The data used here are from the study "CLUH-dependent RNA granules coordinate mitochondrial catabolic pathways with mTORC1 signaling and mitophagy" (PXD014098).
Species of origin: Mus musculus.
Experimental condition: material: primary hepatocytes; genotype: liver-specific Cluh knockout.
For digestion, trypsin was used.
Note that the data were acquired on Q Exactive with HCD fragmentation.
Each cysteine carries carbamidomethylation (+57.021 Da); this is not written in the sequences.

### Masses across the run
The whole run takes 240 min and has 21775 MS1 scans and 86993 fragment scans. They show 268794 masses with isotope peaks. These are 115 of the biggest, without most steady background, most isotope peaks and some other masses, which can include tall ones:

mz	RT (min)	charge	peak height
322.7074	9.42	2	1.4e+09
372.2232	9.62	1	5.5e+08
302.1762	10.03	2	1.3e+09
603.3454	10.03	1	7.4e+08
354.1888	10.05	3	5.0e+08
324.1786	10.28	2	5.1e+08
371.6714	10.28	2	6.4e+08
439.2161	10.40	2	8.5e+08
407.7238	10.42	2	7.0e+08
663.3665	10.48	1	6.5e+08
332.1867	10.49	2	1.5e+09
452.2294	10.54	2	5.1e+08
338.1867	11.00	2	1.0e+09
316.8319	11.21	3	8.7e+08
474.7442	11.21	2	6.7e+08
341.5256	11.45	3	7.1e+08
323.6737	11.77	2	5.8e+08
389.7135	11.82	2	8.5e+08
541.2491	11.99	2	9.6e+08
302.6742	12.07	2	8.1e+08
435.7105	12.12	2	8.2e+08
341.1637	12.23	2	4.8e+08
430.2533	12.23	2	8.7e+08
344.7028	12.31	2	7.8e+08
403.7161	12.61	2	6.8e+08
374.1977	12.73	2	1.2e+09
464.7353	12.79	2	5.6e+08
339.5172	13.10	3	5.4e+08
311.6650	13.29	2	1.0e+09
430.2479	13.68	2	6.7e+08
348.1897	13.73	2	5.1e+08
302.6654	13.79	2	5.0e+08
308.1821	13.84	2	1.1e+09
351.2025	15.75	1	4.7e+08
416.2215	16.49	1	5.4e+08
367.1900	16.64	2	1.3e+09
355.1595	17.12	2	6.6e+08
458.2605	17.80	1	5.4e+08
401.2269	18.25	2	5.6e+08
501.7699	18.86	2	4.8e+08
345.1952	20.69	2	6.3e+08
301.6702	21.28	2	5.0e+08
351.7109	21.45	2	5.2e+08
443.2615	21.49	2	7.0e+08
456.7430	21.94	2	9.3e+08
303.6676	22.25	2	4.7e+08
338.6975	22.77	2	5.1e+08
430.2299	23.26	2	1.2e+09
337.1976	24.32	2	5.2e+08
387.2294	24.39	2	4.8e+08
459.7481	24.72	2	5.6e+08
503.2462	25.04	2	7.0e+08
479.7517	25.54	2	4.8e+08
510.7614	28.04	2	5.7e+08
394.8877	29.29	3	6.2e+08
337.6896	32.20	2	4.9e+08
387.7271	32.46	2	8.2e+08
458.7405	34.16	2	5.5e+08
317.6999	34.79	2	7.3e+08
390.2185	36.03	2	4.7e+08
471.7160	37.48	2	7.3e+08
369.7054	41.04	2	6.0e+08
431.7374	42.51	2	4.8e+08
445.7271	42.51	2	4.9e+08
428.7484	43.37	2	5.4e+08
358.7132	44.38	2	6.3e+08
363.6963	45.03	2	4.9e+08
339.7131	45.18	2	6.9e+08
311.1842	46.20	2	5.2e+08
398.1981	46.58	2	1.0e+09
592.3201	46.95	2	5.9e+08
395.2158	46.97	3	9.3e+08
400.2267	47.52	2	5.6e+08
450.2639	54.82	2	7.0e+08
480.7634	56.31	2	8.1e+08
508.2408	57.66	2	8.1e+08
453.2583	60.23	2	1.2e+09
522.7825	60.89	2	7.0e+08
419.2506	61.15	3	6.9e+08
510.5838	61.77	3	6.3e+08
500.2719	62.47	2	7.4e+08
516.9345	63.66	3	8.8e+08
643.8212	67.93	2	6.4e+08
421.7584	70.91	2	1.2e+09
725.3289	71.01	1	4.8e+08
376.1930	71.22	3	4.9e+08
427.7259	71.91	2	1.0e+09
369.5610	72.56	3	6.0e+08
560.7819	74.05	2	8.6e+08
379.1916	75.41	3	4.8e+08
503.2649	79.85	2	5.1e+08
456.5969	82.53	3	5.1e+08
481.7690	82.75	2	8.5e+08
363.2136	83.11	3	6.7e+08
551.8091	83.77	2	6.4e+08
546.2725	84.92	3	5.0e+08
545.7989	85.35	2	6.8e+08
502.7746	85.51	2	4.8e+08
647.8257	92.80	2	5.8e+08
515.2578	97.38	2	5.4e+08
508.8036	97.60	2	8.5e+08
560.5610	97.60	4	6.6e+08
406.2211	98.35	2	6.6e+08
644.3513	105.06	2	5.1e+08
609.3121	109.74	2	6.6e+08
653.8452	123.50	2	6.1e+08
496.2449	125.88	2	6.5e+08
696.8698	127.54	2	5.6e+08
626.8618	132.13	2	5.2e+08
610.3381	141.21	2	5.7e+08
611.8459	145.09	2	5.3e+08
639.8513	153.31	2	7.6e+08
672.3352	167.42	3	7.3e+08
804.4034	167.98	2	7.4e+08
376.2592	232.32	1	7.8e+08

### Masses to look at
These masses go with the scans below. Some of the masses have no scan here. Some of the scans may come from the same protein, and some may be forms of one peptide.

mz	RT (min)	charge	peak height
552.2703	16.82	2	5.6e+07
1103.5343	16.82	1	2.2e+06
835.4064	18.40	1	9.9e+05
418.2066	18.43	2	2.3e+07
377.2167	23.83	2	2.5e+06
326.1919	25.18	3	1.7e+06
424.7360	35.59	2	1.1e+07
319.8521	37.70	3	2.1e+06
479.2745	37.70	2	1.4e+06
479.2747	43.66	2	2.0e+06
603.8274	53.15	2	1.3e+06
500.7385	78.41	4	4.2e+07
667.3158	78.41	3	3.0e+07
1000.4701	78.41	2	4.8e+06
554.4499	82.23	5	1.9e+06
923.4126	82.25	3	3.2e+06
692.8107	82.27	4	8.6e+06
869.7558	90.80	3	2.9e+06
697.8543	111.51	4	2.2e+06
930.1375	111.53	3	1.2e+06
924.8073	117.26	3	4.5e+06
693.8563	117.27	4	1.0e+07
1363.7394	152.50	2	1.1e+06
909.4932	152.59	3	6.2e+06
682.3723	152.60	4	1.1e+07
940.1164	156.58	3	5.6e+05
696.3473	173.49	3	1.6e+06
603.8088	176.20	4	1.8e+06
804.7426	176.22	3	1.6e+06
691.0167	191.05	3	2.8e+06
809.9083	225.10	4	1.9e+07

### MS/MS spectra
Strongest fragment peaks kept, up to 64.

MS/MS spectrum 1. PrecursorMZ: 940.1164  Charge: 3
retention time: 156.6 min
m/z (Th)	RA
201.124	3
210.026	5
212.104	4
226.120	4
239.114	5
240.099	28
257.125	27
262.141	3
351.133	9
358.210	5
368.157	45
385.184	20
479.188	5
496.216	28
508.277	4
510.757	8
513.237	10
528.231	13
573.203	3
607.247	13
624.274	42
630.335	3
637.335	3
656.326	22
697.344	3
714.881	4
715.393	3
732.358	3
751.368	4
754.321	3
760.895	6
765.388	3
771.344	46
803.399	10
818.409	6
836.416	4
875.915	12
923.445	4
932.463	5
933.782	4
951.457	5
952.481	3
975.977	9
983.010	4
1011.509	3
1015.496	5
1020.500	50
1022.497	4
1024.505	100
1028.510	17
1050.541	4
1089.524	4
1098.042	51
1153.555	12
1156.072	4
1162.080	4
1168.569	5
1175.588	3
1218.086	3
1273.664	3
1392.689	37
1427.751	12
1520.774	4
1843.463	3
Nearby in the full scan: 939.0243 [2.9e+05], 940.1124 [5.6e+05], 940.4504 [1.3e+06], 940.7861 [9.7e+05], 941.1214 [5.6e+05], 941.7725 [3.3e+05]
Putative IDs:
1. [Gln->pyro-Glu]-QQQQQFPSLDDKPQFPGASAEFVDK [high, 99%]
Source protein: 2-oxoisovalerate dehydrogenase subunit alpha, mitochondrial (Bckdha, P50136)
Peak identities:
201.124	internal SL
212.104	a2
226.120	internal PQ
240.099	b2
257.125	internal QQ
262.141	y2
351.133	b3-NH3
368.157	b3
385.184	internal QQQ
479.188	b4-NH3
496.216	b4
508.277	y4
510.757	y10++
528.231	internal PSLDD
607.247	b5-NH3
624.274	b5
656.326	internal PSLDDK
754.321	b6-NH3
760.895	y14++
771.344	b6
818.409	y15++
875.915	y16++
923.445	y9
932.463	y17++
975.977	y18++
1015.496	y19-H2O++
1020.500	y10
1024.505	y19++
1089.524	y20-NH3++
1098.042	y20++
1153.555	y21-NH3++
1162.080	y21++
1392.689	y13
1520.774	y14

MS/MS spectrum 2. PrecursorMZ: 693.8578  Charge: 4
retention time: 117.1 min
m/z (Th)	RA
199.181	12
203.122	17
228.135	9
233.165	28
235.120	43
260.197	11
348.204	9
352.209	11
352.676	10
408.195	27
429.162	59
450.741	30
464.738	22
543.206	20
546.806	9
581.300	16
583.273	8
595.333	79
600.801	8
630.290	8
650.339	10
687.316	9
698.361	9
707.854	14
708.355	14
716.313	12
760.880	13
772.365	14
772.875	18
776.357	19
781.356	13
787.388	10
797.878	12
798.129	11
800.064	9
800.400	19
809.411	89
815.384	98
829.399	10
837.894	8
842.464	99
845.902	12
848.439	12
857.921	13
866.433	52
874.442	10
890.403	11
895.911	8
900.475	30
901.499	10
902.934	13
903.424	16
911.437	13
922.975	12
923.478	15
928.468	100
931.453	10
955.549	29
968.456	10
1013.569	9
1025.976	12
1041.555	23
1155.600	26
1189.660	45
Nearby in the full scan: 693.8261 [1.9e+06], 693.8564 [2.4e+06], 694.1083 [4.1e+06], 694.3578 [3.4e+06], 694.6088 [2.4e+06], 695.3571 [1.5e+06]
Putative IDs:
1. VMDRQGQIINPSEDPHLPQEEVLK [fairly high, 90%]
Source protein: 2-oxoisovalerate dehydrogenase subunit alpha, mitochondrial (Bckdha, P50136)
Peak identities:
203.122	a2
228.135	internal IN
235.120	internal PH
260.197	y2
348.204	internal PHL
408.195	b7++
429.162	internal PSED
464.738	b8++
546.806	y9++
583.273	internal PQEEV
595.333	y10++
760.880	y13++
787.388	a7
800.400	y14-H2O++
809.411	y14++
815.384	b7
842.464	y7
857.921	y15-NH3++
866.433	y15++
900.475	a8
911.437	b8-NH3
922.975	y16++
923.478	y16++ isotope
928.468	b8
955.549	y8
1041.555	b9
1155.600	b10
1189.660	y10

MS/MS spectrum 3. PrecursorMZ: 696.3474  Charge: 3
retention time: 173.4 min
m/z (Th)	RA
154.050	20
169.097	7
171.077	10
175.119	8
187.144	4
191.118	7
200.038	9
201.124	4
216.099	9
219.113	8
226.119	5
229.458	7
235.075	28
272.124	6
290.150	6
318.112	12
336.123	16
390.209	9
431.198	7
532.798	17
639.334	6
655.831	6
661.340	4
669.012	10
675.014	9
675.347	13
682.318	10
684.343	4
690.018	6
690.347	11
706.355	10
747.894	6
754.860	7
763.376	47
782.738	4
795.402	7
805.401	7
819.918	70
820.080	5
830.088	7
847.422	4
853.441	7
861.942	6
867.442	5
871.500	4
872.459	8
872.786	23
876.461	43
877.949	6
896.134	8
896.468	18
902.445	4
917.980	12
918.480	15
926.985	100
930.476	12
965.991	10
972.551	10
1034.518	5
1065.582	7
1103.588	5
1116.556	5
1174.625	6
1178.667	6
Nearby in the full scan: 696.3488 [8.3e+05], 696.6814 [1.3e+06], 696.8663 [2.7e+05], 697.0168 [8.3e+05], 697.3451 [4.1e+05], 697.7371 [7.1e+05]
Putative IDs:
1. SM[Oxidation]TLLNTMDRILYESQR [high, 99%]
Source protein: 2-oxoisovalerate dehydrogenase subunit alpha, mitochondrial (Bckdha, P50136)
Peak identities:
171.077	b2-CH4SO
175.119	y1
216.099	internal NT
235.075	b2
272.124	b3-CH4SO
318.112	b3-H2O
336.123	b3
390.209	y3
431.198	b4-H2O
532.798	y8++
655.831	y10++
675.014	p-CH4SO+++
675.347	p-CH4SO+++ isotope
682.318	y5
690.347	p-H2O+++
706.355	y11++
754.860	y12-NH3++
763.376	y12++
795.402	y6
819.918	y13++
876.461	y14++
917.980	y15-H2O++
918.480	y15-NH3++
926.985	y15++

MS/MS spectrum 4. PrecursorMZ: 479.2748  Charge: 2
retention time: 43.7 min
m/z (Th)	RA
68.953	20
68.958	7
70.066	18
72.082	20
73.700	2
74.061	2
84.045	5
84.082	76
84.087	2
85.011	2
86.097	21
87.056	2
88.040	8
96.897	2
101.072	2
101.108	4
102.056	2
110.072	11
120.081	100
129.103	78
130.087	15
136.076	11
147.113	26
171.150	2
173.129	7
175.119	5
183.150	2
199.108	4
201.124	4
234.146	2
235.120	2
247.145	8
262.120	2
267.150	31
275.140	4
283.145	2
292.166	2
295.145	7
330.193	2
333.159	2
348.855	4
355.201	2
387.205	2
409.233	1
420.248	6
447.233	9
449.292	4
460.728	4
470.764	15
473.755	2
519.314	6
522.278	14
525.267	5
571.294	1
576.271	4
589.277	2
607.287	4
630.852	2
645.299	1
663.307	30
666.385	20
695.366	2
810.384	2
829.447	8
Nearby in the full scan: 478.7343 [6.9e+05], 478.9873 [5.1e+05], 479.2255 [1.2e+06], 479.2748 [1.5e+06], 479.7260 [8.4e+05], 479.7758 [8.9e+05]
Putative IDs:
1. KYFVSSVK [high, 99%]
Source protein: Mannose-binding protein C (Mbl2, P41317)
Peak identities:
72.082	immonium V
84.082	immonium K-NH3
101.108	a1
120.081	immonium F
129.103	y1-H2O
130.087	y1-NH3
136.076	immonium Y
147.113	y1
275.140	b2-NH3
292.166	b2
420.248	y4
470.764	p-NH3++
519.314	y5
666.385	y6
829.447	y7

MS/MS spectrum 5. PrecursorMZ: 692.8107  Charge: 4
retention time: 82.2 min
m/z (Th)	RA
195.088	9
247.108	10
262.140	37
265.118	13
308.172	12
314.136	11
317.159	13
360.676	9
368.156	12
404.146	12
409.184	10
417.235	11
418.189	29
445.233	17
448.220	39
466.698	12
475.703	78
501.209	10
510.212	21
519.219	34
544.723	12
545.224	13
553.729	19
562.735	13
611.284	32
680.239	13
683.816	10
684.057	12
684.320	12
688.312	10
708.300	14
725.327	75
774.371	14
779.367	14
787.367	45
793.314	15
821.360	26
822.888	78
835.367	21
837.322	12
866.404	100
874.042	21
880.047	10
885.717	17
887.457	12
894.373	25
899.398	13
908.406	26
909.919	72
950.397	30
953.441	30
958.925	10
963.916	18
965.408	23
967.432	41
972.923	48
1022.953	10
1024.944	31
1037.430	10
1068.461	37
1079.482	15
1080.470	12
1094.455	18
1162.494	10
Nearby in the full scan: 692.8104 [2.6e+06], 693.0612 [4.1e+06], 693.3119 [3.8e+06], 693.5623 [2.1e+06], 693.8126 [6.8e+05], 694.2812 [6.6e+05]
Putative IDs:
1. IGHHSTSDDSSAYRSVDEVNYWDK [high, 99%]
Source protein: 2-oxoisovalerate dehydrogenase subunit alpha, mitochondrial (Bckdha, P50136)
Peak identities:
195.088	internal GH
262.140	y2
308.172	b3
317.159	b6++
360.676	b7++
409.184	b8-H2O++
417.235	a4
418.189	b8++
445.233	b4
448.220	y3
466.698	b9-H2O++
475.703	b9++
510.212	b10-H2O++
519.219	b10++
553.729	b11-H2O++
562.735	b11++
611.284	y4
688.312	p-H2O++++
708.300	y5-NH3
725.327	y5
787.367	y12++
822.888	y13++
835.367	b8
866.404	y14++
885.717	y23+++
899.398	b17-H2O++
908.406	b17++
909.919	y15++
950.397	b9
953.441	y7
958.925	y16-NH3++
963.916	b18-H2O++
967.432	y16++
972.923	b18++
1024.944	y17++
1037.430	b10
1068.461	y8
1079.482	b20++
1162.494	y20++

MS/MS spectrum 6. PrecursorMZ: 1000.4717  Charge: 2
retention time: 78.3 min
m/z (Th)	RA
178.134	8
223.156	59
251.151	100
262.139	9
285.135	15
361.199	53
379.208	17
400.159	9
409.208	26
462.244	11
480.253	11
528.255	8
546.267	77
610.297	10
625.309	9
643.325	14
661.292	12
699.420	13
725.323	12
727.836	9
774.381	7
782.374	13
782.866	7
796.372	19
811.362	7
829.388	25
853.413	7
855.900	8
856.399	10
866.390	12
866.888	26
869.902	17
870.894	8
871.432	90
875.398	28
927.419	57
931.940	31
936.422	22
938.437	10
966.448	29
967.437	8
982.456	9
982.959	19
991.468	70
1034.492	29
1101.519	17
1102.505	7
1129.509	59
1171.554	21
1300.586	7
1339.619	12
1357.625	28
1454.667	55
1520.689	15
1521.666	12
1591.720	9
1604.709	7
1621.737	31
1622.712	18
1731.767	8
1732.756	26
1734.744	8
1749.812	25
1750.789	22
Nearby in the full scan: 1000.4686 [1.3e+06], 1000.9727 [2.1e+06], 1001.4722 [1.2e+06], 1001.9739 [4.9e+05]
Putative IDs:
1. HLQTYGEHYPLDHFDK [high, 99%]
Source protein: a variant or close relative of 2-oxoisovalerate dehydrogenase subunit alpha, mitochondrial (Bckdha, P50136)
Peak identities:
223.156	a2
251.151	b2
262.139	y2
285.135	internal HF
361.199	b3-H2O
379.208	b3
400.159	internal DHF
409.208	y3
462.244	b4-H2O
480.253	b4
528.255	y4-H2O
546.267	y4
610.297	internal PLDHF
625.309	b5-H2O
643.325	b5
661.292	y5
725.323	internal PLDHFD
727.836	b12++
774.381	y6
796.372	b13++
811.362	y13++
829.388	b7
853.413	y7-H2O
866.390	y14-H2O++
866.888	y14-NH3++
869.902	b14++
871.432	y7
875.398	y14++
927.419	b15++
931.940	y15++
966.448	b8
991.468	p-H2O++
1034.492	y8
1101.519	a9
1129.509	b9
1171.554	y9
1300.586	y10
1339.619	b11
1357.625	y11
1454.667	b12
1520.689	y12
1591.720	b13
1604.709	y13-NH3
1621.737	y13
1731.767	y14-H2O
1732.756	y14-NH3
1749.812	y14

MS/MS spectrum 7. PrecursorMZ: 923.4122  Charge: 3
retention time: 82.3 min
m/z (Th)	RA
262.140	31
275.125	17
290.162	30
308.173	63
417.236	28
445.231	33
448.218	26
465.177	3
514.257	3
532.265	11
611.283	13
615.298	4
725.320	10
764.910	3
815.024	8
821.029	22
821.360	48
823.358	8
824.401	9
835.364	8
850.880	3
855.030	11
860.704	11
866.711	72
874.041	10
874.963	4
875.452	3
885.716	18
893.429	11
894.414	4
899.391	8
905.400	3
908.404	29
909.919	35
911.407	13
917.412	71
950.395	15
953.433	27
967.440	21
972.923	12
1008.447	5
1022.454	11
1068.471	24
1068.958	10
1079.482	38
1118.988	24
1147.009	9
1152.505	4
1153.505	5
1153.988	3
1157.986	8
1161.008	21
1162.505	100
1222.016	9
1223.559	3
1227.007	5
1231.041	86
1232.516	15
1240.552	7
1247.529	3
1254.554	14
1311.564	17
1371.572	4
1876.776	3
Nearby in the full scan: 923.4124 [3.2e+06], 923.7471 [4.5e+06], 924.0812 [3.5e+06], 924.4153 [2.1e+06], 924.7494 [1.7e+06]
The same neutral mass as scan 5, in a different charge state and at about the same time. Shared peaks include scan 5's y4, y5, y7, y8, y15++, y16++, y20++ and y23+++.
Putative IDs:
1. IGHHSTSDDSSAYRSVDEVNYWDK [high, 99%]
Source protein: 2-oxoisovalerate dehydrogenase subunit alpha, mitochondrial (Bckdha, P50136)
Peak identities:
262.140	y2
275.125	internal HH
290.162	b3-H2O
308.173	b3
417.236	a4
445.231	b4
448.218	y3
465.177	internal YWD
514.257	b5-H2O
532.265	b5
611.283	y4
615.298	b6-H2O
725.320	y5
821.029	y21+++
821.360	y21+++ isotope
824.401	y6
835.364	b8
850.880	b16++
866.711	y22+++
885.716	y23+++
899.391	b17-H2O++
908.404	b17++
909.919	y15++
917.412	p-H2O+++
950.395	b9
953.433	y7
967.440	y16++
972.923	b18++
1022.454	b19++
1068.471	y8
1079.482	b20++
1118.988	y19++
1152.505	b21-NH3++
1153.505	y20-H2O++
1153.988	y20-NH3++
1161.008	b21++
1162.505	y20++
1222.016	y21-H2O++
1231.041	y21++
1254.554	y10
1311.564	b23++

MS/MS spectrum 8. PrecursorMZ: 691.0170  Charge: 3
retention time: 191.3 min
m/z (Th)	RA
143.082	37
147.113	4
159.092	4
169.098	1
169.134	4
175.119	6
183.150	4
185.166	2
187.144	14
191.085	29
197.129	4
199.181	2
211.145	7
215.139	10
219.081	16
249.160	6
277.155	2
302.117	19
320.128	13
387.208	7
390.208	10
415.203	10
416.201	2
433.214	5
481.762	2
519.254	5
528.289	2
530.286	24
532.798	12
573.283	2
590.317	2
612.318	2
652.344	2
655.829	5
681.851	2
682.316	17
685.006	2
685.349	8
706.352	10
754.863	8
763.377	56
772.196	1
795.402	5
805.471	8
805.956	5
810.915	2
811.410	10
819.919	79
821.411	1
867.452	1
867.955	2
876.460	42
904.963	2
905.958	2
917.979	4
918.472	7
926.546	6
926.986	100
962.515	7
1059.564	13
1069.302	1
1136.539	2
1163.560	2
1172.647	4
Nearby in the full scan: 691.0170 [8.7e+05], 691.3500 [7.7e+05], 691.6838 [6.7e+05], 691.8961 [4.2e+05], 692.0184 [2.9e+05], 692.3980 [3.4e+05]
Relative to scan 3, the neutral mass is about 15.99 Da lighter. Recurring here: scan 3's y6, y8++, y10++, y11++, y12++, y13++, y14++ and y15++. Moved by the same mass: that scan's b2 to 219.081, b3 to 320.128.
Putative IDs:
1. SMTLLNTMDRILYESQR [high, 99%]
Source protein: 2-oxoisovalerate dehydrogenase subunit alpha, mitochondrial (Bckdha, P50136)
Peak identities:
175.119	y1
187.144	internal TL-CO
191.085	a2
197.129	internal TL-H2O
215.139	internal TL
219.081	b2
249.160	internal LY-CO
277.155	internal LY
302.117	b3-H2O
320.128	b3
390.208	y3
415.203	b4-H2O
433.214	b4
519.254	y4
528.289	b5-H2O
532.798	y8++
573.283	b10-H2O++
590.317	y9++
655.829	y10++
682.316	y5
685.006	p-H2O+++
685.349	p-NH3+++
706.352	y11++
754.863	y12-NH3++
763.377	y12++
795.402	y6
810.915	y13-H2O++
811.410	y13-NH3++
819.919	y13++
867.452	y14-H2O++
867.955	y14-NH3++
876.460	y14++
917.979	y15-H2O++
918.472	y15-NH3++
926.986	y15++
1163.560	b10

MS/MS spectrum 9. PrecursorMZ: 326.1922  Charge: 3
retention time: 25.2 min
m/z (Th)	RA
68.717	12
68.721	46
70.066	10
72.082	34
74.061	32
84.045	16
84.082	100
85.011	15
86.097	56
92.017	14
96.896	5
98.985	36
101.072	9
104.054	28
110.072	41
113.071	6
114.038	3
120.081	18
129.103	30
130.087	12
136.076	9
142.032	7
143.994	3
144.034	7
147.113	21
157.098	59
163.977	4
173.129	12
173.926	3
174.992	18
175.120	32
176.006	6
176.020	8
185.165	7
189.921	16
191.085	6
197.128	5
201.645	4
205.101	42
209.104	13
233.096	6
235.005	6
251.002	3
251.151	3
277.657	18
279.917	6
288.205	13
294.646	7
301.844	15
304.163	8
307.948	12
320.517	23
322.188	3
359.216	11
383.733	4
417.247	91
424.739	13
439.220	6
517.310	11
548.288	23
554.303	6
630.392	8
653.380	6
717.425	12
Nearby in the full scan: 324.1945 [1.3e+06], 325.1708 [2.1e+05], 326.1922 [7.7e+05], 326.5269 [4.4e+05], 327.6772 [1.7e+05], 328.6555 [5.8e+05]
Putative IDs:
1. KMSLDRVK [high, 99%]
Source protein: Mannose-binding protein C (Mbl2, P41317)
Peak identities:
72.082	immonium V
74.061	y1++
84.082	immonium K-NH3
86.097	immonium L/I
104.054	immonium M
129.103	y1-H2O
130.087	y1-NH3
147.113	y1
201.645	y3++
320.517	p-NH3+++
359.216	y6++
424.739	y7++
517.310	y4
630.392	y5
717.425	y6

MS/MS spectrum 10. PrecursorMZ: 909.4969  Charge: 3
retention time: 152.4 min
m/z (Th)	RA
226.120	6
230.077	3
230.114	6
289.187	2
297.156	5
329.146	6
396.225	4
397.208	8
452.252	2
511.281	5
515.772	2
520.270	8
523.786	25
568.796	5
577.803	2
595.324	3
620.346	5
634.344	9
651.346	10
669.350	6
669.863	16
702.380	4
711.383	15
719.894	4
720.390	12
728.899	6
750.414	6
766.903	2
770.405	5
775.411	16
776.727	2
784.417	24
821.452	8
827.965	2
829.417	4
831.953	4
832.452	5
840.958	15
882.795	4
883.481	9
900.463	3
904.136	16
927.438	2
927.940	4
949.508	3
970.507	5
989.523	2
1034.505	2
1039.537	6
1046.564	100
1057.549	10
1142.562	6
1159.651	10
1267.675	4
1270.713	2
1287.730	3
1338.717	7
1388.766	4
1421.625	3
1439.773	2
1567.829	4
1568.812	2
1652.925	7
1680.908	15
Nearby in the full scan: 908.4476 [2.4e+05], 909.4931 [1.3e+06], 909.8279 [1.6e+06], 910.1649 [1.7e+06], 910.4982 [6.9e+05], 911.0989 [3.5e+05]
Putative IDs:
1. ERHFVTISSPLATQIPQAVGAAYAAK [high, 99%]
Source protein: 2-oxoisovalerate dehydrogenase subunit alpha, mitochondrial (Bckdha, P50136)
Peak identities:
226.120	internal PQ
230.114	internal TQ
289.187	y3
297.156	internal PQA
396.225	internal PQAV
452.252	y4
520.270	b9-H2O++
523.786	y11++
568.796	b10-H2O++
577.803	b10++
634.344	b11++
651.346	y7
669.350	b5
669.863	b12++
711.383	b13-H2O++
720.390	b13++
750.414	y8
770.405	b6
775.411	b14-H2O++
784.417	b14++
821.452	y9
831.953	b15-H2O++
832.452	b15-NH3++
840.958	b15++
883.481	b7
949.508	y10
970.507	b8
1039.537	b9-H2O
1046.564	y11
1057.549	b9
1159.651	y12
1267.675	b11
1338.717	b12
1388.766	y14
1439.773	b13
1567.829	b14
1652.925	a15
1680.908	b15

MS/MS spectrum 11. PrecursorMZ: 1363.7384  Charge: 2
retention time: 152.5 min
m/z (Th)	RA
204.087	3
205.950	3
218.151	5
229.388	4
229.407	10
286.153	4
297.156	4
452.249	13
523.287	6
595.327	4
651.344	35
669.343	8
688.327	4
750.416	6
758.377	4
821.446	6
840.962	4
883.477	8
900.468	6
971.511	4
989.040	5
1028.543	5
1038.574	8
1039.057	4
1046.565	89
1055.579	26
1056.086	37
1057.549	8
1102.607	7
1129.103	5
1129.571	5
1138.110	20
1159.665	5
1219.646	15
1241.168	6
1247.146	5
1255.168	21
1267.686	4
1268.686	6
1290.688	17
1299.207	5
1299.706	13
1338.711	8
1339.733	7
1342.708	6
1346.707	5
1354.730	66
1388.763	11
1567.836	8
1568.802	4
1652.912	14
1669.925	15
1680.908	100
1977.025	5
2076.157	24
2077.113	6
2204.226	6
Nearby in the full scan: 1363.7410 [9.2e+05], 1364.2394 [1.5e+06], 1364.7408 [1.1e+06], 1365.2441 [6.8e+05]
Same neutral mass as scan 10, at another charge and at about the same time. Shared peaks include that scan's b15++, y4, y7, y8, y9, y11, y12 and y14.
Putative IDs:
1. ERHFVTISSPLATQIPQAVGAAYAAK [high, 99%]
Source protein: 2-oxoisovalerate dehydrogenase subunit alpha, mitochondrial (Bckdha, P50136)
Peak identities:
218.151	y2
286.153	b2
297.156	internal PQA
452.249	y4
523.287	y5
651.344	y7
669.343	b5
750.416	y8
821.446	y9
840.962	b15++
883.477	b7
989.040	b18++
1038.574	b19++
1046.565	y11
1057.549	b9
1102.607	b21++
1129.103	b22-H2O++
1138.110	b22++
1159.665	y12
1219.646	b23++
1255.168	b24++
1267.686	b11
1268.686	b11 isotope
1290.688	b25++
1299.207	y25++
1299.706	y25++ isotope
1338.711	b12
1354.730	p-H2O++
1388.763	y14
1567.836	b14
1652.912	y17-NH3
1669.925	y17
1680.908	b15
1977.025	b18
2076.157	b19
2204.226	b21

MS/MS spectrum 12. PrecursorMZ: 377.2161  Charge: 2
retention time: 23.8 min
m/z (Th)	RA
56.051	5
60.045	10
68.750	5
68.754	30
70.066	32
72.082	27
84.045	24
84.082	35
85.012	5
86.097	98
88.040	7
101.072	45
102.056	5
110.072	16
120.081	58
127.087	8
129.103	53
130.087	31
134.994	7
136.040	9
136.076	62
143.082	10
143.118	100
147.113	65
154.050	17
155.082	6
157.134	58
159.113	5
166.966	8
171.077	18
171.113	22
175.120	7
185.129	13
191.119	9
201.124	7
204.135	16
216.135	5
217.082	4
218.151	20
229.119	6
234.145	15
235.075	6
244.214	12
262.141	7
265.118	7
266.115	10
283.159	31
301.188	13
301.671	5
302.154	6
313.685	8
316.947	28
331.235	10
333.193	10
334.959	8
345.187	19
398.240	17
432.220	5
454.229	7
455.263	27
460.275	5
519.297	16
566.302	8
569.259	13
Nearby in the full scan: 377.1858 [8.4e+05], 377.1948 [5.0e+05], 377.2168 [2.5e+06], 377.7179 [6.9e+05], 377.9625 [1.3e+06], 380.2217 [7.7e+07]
Putative IDs:
1. GLQGPPGK [high, 99%]
Source protein: Mannose-binding protein C (Mbl2, P41317) (or a close relative)
Peak identities:
70.066	immonium P
84.045	immonium Q-NH3
84.082	immonium K-NH3
86.097	immonium L/I
101.072	immonium Q
129.103	y1-H2O
130.087	y1-NH3
143.118	a2
147.113	y1
171.113	b2
204.135	y2
301.188	y3
398.240	y4
455.263	y5

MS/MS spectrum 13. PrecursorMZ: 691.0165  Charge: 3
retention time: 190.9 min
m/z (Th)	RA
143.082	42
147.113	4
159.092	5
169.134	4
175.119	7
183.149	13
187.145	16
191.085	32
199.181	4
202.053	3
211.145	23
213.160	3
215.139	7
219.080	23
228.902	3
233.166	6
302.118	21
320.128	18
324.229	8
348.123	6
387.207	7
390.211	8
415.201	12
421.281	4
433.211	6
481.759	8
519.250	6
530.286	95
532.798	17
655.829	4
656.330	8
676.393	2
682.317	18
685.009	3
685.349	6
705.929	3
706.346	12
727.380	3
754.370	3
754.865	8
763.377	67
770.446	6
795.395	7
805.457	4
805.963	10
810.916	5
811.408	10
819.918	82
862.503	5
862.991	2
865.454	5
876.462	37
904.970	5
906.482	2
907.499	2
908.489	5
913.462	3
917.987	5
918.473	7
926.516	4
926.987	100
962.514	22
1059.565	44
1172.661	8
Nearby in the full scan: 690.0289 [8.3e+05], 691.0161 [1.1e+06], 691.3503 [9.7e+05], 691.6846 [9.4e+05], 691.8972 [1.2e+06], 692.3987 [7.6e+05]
Same precursor as scan 8 and at about the same time. Shared peaks include scan 8's y5, y6, y8++, y10++, y12++, y13++, y14++ and y15++.
Putative IDs:
1. SMTLLNTMDRILYESQR [high, 99%]
Source protein: 2-oxoisovalerate dehydrogenase subunit alpha, mitochondrial (Bckdha, P50136)
Peak identities:
175.119	y1
187.145	internal TL-CO
191.085	a2
215.139	internal TL
219.080	b2
302.118	b3-H2O
320.128	b3
348.123	internal TMD
390.211	y3
415.201	b4-H2O
433.211	b4
519.250	y4
532.798	y8++
655.829	y10++
682.317	y5
685.009	p-H2O+++
685.349	p-H2O+++ isotope
754.370	y12-H2O++
754.865	y12-NH3++
763.377	y12++
795.395	y6
810.916	y13-H2O++
811.408	y13-NH3++
819.918	y13++
876.462	y14++
908.489	y7
917.987	y15-H2O++
918.473	y15-NH3++
926.987	y15++
Probable second peptide in the scan: LPLPPGAFSGLWK (2+, m/z 691.90): y1 147.113, b2 211.145, b3 324.229, b4 421.281, y8 865.454, y9 962.514, y10 1059.565

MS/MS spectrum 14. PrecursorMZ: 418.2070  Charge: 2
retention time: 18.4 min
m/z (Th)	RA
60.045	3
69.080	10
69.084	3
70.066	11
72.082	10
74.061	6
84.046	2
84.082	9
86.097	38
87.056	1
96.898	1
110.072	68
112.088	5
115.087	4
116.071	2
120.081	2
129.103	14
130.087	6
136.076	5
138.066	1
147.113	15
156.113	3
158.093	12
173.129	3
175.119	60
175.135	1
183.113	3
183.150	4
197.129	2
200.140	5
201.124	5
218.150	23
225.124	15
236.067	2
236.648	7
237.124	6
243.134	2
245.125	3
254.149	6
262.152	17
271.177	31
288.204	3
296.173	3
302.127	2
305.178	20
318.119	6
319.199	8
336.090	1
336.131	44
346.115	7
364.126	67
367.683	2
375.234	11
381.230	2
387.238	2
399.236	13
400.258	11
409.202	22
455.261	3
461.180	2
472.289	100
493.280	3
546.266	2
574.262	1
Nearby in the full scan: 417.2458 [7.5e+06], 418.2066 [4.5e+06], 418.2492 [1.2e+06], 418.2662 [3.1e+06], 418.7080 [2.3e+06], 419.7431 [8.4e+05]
Putative IDs:
1. [Gln->pyro-Glu]-QDHPISR [high, 99%]
Source protein: 2-oxoisovalerate dehydrogenase subunit alpha, mitochondrial (Bckdha, P50136)
Peak identities:
60.045	immonium S
70.066	immonium P
84.046	a1
86.097	immonium L/I
110.072	immonium H
112.088	immonium R-NH3
158.093	y1-NH3
173.129	internal IS-CO
175.119	y1
183.113	internal IS-H2O
201.124	internal IS
236.648	y4++
245.125	y2-NH3
262.152	y2
296.173	y5-H2O++
305.178	y5++
336.131	a3
346.115	b3-H2O
364.126	b3
375.234	y3
409.202	p-H2O++
455.261	y4-NH3
461.180	b4
472.289	y4
546.266	a5
574.262	b5

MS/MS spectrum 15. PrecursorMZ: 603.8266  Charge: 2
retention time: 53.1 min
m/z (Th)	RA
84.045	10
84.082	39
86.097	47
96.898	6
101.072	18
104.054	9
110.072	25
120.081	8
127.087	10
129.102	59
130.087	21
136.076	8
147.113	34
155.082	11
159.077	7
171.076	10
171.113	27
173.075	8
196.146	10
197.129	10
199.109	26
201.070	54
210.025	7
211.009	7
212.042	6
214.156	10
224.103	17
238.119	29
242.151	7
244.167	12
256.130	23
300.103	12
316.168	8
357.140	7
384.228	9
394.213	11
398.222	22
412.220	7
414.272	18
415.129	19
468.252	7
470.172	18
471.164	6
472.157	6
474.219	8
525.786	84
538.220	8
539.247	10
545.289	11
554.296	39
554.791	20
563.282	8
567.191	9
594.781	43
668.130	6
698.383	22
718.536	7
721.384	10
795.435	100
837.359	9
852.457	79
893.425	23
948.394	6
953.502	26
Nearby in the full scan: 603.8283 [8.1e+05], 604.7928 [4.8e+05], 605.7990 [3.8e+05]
Putative IDs:
1. VGPTGPP[Oxidation]GNPGLK [medium, 70%]
Source protein: Mannose-binding protein C (Mbl2, P41317), if the peptide is right
Peak identities:
84.082	immonium K-NH3
86.097	immonium L/I
127.087	internal GP-CO
129.102	a2
130.087	y1-NH3
147.113	y1
155.082	internal GP
159.077	internal TG
171.076	internal P[Oxidation]G
171.113	internal GL
199.109	internal PT
238.119	internal GPT-H2O
256.130	internal GPT
384.228	a5
394.213	b5-H2O
398.222	y8++
412.220	b5
414.272	y4
468.252	y10-H2O++
525.786	y11++
545.289	y12-H2O++
554.296	y12++
698.383	y7
795.435	y8
852.457	y9
953.502	y10

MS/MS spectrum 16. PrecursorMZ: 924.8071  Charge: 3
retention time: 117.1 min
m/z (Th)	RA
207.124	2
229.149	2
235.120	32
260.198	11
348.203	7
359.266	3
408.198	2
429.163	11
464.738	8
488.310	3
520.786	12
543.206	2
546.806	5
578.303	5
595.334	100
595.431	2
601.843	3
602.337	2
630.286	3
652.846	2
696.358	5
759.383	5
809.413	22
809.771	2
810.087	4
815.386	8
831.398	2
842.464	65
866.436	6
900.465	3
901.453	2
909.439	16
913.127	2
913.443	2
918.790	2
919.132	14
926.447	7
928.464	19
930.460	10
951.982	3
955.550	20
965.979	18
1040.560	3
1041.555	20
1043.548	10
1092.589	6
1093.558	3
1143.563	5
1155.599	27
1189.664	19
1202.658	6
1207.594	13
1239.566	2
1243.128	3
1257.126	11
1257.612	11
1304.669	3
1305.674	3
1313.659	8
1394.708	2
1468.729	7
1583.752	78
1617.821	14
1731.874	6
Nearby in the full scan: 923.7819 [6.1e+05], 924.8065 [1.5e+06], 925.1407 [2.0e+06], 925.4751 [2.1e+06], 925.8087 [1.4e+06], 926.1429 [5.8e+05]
The same neutral mass as scan 2, in a different charge state and at about the same time. Recurring here: that scan's y2, y7, y8, y9++, y10, y10++, y14++ and y15++.
Putative IDs:
1. VMDRQGQIINPSEDPHLPQEEVLK [high, 99%]
Source protein: 2-oxoisovalerate dehydrogenase subunit alpha, mitochondrial (Bckdha, P50136)
Peak identities:
207.124	internal PH-CO
235.120	internal PH
260.198	y2
348.203	internal PHL
359.266	y3
408.198	b7++
429.163	internal PSED
464.738	b8++
488.310	y4
546.806	y9++
578.303	b10++
595.334	y10++
652.846	y11++
696.358	internal PQEEVL
809.413	y14++
815.386	b7
842.464	y7
866.436	y15++
909.439	b16++
919.132	p-NH3+++
928.464	b8
955.550	y8
965.979	b17++
1041.555	b9
1043.548	y18++
1155.599	b10
1189.664	y10
1313.659	b23++
1468.729	b13
1583.752	b14
1617.821	y14
1731.874	y15

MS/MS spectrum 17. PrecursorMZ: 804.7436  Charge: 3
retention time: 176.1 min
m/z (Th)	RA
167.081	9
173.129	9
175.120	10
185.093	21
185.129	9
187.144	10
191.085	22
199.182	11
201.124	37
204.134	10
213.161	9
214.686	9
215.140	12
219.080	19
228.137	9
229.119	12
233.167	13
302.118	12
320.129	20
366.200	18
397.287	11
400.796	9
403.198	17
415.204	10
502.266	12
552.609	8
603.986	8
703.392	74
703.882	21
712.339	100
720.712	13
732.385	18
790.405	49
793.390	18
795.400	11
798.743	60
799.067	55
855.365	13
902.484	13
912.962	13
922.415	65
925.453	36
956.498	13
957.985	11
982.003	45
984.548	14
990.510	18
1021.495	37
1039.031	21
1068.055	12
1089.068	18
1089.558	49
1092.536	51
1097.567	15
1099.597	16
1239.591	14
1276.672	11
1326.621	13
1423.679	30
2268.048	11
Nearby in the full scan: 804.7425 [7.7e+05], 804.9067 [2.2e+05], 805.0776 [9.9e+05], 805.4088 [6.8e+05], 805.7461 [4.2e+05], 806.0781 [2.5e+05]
Compared with scan 8, the neutral mass is about 341.18 Da heavier. Recurring here: that scan's b2, b3 and y1. Shifted by that mass, divided by the ion's charge: that scan's y8++ to 703.392 (y11++ here), y13++ to 990.510 (y16++ here), y15++ to 1097.567 (y18++ here).
Putative IDs:
1. SMTLLNTMDRILYESQRQGR [fairly high, 90%]
Source protein: a variant or close relative of 2-oxoisovalerate dehydrogenase subunit alpha, mitochondrial (Bckdha, P50136)
Peak identities:
175.120	y1
191.085	a2
219.080	b2
302.118	b3-H2O
320.129	b3
366.200	y6++
415.204	b4-H2O
703.392	y11++
798.743	p-H2O+++
799.067	p-NH3+++
925.453	y15-NH3++
982.003	y16-NH3++
990.510	y16++
1089.068	y18-NH3++
1097.567	y18++

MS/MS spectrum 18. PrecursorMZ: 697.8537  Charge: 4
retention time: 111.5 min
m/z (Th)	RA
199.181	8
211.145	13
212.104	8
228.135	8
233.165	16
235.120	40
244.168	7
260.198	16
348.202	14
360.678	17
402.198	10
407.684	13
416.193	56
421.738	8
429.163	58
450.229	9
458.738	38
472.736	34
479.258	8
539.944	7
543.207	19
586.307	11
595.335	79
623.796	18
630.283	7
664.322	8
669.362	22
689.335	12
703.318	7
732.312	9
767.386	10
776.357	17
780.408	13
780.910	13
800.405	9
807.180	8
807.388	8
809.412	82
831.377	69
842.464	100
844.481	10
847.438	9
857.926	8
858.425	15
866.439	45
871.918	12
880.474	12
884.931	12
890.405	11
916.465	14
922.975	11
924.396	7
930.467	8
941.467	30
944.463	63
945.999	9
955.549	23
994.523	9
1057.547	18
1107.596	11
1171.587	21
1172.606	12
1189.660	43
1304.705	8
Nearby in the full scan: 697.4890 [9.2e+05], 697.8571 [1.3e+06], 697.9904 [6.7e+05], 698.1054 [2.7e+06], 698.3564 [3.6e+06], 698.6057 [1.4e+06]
Compared with scan 2, the neutral mass is about 15.98 Da heavier. Recurring here: scan 2's y2, y7, y8, y10, y10++, y14++, y15++ and y16++. Shifted by that mass, divided by the ion's charge: scan 2's b7 to 831.377, b7++ to 416.193, b8 to 944.463, b8++ to 472.736, b9 to 1057.547.
Putative IDs:
1. VM[Oxidation]DRQGQIINPSEDPHLPQEEVLK [fairly high, 90%]
Source protein: 2-oxoisovalerate dehydrogenase subunit alpha, mitochondrial (Bckdha, P50136)
Peak identities:
211.145	internal LP
212.104	internal NP
228.135	internal IN
235.120	internal PH
260.198	y2
348.202	internal PHL
407.684	b7-NH3++
416.193	b7++
421.738	y7++
429.163	internal PSED
472.736	b8++
539.944	y14+++
586.307	b10++
595.335	y10++
703.318	b6
767.386	b7-CH4SO
800.405	y14-H2O++
809.412	y14++
831.377	b7
842.464	y7
857.926	y15-NH3++
858.425	y15-NH3++ isotope
866.439	y15++
916.465	a8
922.975	y16++
944.463	b8
955.549	y8
1057.547	b9
1107.596	b10-CH4SO
1171.587	b10
1189.660	y10

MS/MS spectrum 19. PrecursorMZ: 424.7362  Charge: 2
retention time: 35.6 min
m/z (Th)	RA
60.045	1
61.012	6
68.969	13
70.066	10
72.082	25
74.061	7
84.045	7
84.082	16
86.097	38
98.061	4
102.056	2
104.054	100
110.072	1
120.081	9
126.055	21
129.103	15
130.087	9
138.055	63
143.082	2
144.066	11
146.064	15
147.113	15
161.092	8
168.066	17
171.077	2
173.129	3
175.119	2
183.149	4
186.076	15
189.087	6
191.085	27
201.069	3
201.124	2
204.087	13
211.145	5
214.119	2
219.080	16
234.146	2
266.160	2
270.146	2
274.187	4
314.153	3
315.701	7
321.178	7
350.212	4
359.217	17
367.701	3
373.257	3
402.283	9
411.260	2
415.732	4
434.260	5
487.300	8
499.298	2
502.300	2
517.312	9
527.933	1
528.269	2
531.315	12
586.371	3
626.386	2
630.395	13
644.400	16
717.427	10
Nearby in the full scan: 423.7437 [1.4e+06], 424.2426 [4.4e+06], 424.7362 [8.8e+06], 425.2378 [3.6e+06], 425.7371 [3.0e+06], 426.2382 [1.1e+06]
Relative to scan 9, this peptide measures about 128.10 Da lighter. The peaks in common include that scan's y1, y4, y5, y6 and y6++.
Putative IDs:
1. MSLDRVK [high, 99%]
Source protein: Mannose-binding protein C (Mbl2, P41317)
Peak identities:
60.045	immonium S
72.082	immonium V
84.082	immonium K-NH3
86.097	immonium L/I
104.054	immonium M
129.103	y1-H2O
130.087	y1-NH3
147.113	y1
173.129	internal SL-CO
191.085	a2
201.069	b2-H2O
201.124	internal SL
219.080	b2
314.153	b3-H2O
315.701	y5++
350.212	y6-H2O++
359.217	y6++
402.283	y3
415.732	p-H2O++
499.298	y4-H2O
517.312	y4
630.395	y5
717.427	y6

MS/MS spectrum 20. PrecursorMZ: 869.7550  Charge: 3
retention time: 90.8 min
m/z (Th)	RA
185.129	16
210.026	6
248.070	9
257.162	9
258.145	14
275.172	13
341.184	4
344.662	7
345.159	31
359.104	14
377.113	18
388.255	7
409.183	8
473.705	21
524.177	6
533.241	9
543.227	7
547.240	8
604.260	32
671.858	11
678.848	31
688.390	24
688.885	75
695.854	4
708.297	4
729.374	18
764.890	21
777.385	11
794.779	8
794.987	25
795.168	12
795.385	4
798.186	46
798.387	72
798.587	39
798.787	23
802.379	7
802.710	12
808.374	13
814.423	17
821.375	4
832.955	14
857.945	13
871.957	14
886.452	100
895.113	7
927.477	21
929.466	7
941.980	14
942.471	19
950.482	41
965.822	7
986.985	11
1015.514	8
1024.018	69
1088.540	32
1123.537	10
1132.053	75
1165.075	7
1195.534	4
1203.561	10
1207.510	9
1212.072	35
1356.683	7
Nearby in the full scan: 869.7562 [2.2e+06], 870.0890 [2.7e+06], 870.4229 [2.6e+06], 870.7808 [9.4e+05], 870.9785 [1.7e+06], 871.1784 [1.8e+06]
Putative IDs:
1. ALCSEFQGSVATPRNAEENSAIQK [high, 99%]
Source protein: Mannose-binding protein C (Mbl2, P41317)
Peak identities:
185.129	b2
248.070	internal CS
257.162	y2-H2O
258.145	y2-NH3
275.172	y2
345.159	b3
359.104	internal CSE-H2O
377.113	internal CSE
388.255	y3
543.227	b5-H2O
678.848	y12++
708.297	b6
729.374	y13++
764.890	y14++
814.423	y15++
857.945	y16++
886.452	y17++
941.980	y18-NH3++
950.482	y18++
1015.514	y19-NH3++
1024.018	y19++
1088.540	y20++
1123.537	y21-NH3++
1132.053	y21++
1203.561	y22-NH3++
1212.072	y22++
1356.683	y12

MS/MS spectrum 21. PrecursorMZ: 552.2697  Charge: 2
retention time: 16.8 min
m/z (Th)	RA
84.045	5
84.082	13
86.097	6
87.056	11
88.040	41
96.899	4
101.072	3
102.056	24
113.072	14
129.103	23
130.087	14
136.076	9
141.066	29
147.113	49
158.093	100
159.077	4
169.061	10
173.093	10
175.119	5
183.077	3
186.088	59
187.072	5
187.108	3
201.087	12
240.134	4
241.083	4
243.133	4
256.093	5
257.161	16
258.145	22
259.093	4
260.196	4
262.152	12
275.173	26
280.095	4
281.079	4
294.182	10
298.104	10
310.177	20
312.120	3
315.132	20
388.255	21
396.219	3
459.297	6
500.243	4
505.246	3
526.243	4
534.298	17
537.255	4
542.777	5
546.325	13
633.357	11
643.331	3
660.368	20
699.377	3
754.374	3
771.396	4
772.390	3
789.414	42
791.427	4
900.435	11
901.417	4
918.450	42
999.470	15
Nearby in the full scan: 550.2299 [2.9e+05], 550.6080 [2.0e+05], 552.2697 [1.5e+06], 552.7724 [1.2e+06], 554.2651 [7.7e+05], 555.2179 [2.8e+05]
Putative IDs:
1. NAEENSAIQK [high, 99%]
Source protein: Mannose-binding protein C (Mbl2, P41317)
Peak identities:
84.045	immonium E-H2O
84.082	immonium K-NH3
86.097	immonium L/I
87.056	a1
101.072	immonium Q
102.056	immonium E
129.103	y1-H2O
130.087	y1-NH3
141.066	internal SA-H2O
147.113	y1
158.093	a2
159.077	internal SA
169.061	b2-NH3
173.093	internal AE-CO
183.077	internal AE-H2O
186.088	b2
201.087	internal AE
241.083	internal EE-H2O
257.161	y2-H2O
258.145	y2-NH3
259.093	internal EE
275.173	y2
298.104	b3-NH3
315.132	b3
388.255	y3
459.297	y4
546.325	y5
660.368	y6
771.396	y7-H2O
772.390	y7-NH3
789.414	y7
900.435	y8-H2O
901.417	y8-NH3
918.450	y8

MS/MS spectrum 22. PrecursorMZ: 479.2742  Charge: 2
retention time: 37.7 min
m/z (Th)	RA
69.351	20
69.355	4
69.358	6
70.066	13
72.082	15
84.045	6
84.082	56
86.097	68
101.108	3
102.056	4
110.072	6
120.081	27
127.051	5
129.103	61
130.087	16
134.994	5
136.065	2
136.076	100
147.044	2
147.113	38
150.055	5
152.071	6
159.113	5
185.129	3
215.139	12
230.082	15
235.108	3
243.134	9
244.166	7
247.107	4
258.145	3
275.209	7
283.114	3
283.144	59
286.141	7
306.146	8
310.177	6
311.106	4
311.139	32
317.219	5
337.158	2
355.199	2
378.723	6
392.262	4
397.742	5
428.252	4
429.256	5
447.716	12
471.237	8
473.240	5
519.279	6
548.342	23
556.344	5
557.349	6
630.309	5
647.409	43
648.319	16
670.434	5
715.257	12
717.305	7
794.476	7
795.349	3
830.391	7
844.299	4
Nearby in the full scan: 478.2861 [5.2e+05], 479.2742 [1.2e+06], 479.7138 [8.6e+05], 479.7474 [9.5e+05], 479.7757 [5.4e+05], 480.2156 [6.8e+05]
Putative IDs:
1. YFVSSVKK [high, 99%]
Source protein: Mannose-binding protein C (Mbl2, P41317)
Peak identities:
72.082	immonium V
84.082	immonium K-NH3
101.108	immonium K
120.081	immonium F
129.103	y1-H2O
130.087	y1-NH3
136.076	immonium Y
147.113	y1
275.209	y2
283.144	a2
311.139	b2
397.742	y7++
548.342	y5
647.409	y6
794.476	y7

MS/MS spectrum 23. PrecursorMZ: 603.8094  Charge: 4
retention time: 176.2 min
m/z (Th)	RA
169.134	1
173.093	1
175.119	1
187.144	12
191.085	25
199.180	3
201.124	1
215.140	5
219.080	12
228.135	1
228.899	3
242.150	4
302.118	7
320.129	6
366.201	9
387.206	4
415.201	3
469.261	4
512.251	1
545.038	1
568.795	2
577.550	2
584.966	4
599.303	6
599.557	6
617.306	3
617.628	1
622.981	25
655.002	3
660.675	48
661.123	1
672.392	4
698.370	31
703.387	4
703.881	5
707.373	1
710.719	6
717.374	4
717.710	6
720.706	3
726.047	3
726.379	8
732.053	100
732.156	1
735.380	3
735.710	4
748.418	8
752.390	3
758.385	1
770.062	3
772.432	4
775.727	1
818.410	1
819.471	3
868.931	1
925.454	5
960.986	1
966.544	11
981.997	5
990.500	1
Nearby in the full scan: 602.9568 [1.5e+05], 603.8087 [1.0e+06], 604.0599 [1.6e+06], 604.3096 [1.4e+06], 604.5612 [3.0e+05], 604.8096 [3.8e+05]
Same neutral mass as scan 17, at another charge and at about the same time. The peaks in common include scan 17's b2, b3, y1, y6++, y11++ and y16++.
Putative IDs:
1. SMTLLNTMDRILYESQRQGR [high, 99%]
Source protein: a variant or close relative of 2-oxoisovalerate dehydrogenase subunit alpha, mitochondrial (Bckdha, P50136)
Peak identities:
175.119	y1
187.144	internal TL-CO
191.085	a2
215.140	internal TL
219.080	b2
228.135	internal LN
302.118	b3-H2O
320.129	b3
366.201	y6++
415.201	b4-H2O
469.261	y11+++
512.251	y8++
568.795	y9++
584.966	y14+++
599.303	p-H2O++++
599.557	p-NH3++++
622.981	y15+++
660.675	y16+++
698.370	y17+++
703.387	y11++
732.053	y18+++
752.390	y12-NH3++
775.727	y19+++
925.454	y15-NH3++
981.997	y16-NH3++
990.500	y16++

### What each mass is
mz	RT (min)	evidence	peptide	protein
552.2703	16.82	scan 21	NAEENSAIQK	Mbl2
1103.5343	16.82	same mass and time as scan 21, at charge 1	NAEENSAIQK	Mbl2
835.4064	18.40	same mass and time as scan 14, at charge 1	[Gln->pyro-Glu]-QDHPISR	Bckdha
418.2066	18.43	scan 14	[Gln->pyro-Glu]-QDHPISR	Bckdha
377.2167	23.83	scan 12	GLQGPPGK	Mbl2 (or a close relative)
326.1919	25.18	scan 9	KMSLDRVK	Mbl2
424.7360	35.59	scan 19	MSLDRVK	Mbl2
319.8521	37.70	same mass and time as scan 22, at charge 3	YFVSSVKK	Mbl2
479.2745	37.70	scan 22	YFVSSVKK	Mbl2
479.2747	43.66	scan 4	KYFVSSVK	Mbl2
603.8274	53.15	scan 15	VGPTGPP[Oxidation]GNPGLK (uncertain)	Mbl2, if the peptide is right
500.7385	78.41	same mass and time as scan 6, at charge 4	HLQTYGEHYPLDHFDK	a variant or close relative of Bckdha
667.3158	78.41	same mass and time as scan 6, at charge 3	HLQTYGEHYPLDHFDK	a variant or close relative of Bckdha
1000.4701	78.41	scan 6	HLQTYGEHYPLDHFDK	a variant or close relative of Bckdha
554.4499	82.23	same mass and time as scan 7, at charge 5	IGHHSTSDDSSAYRSVDEVNYWDK	Bckdha
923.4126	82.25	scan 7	IGHHSTSDDSSAYRSVDEVNYWDK	Bckdha
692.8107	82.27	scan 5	IGHHSTSDDSSAYRSVDEVNYWDK	Bckdha
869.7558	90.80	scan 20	ALCSEFQGSVATPRNAEENSAIQK	Mbl2
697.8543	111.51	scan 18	VM[Oxidation]DRQGQIINPSEDPHLPQEEVLK	Bckdha
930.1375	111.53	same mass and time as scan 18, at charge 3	VM[Oxidation]DRQGQIINPSEDPHLPQEEVLK	Bckdha
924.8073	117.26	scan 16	VMDRQGQIINPSEDPHLPQEEVLK	Bckdha
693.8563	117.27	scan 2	VMDRQGQIINPSEDPHLPQEEVLK	Bckdha
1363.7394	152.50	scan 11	ERHFVTISSPLATQIPQAVGAAYAAK	Bckdha
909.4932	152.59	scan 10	ERHFVTISSPLATQIPQAVGAAYAAK	Bckdha
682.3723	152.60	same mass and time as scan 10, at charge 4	ERHFVTISSPLATQIPQAVGAAYAAK	Bckdha
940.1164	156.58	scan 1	[Gln->pyro-Glu]-QQQQQFPSLDDKPQFPGASAEFVDK	Bckdha
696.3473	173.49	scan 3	SM[Oxidation]TLLNTMDRILYESQR	Bckdha
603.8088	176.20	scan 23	SMTLLNTMDRILYESQRQGR	a variant or close relative of Bckdha
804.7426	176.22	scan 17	SMTLLNTMDRILYESQRQGR	a variant or close relative of Bckdha
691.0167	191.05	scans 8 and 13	SMTLLNTMDRILYESQR	Bckdha
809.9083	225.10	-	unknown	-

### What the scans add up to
- Scans 1, 2, 3, 5, 6, 7, 8, 10, 11, 13, 14, 16, 17, 18 and 23: 8 peptides of 2-oxoisovalerate dehydrogenase subunit alpha, mitochondrial (Bckdha, P50136) or of its close relatives.
- Scans 4, 9, 12, 19, 20, 21 and 22: 7 peptides of Mannose-binding protein C (Mbl2, P41317). These scans cover residues 64-71 and 133-172 of its 244 residues. 1 of the peptides could also come from a close relative. Scan 15 may belong here too.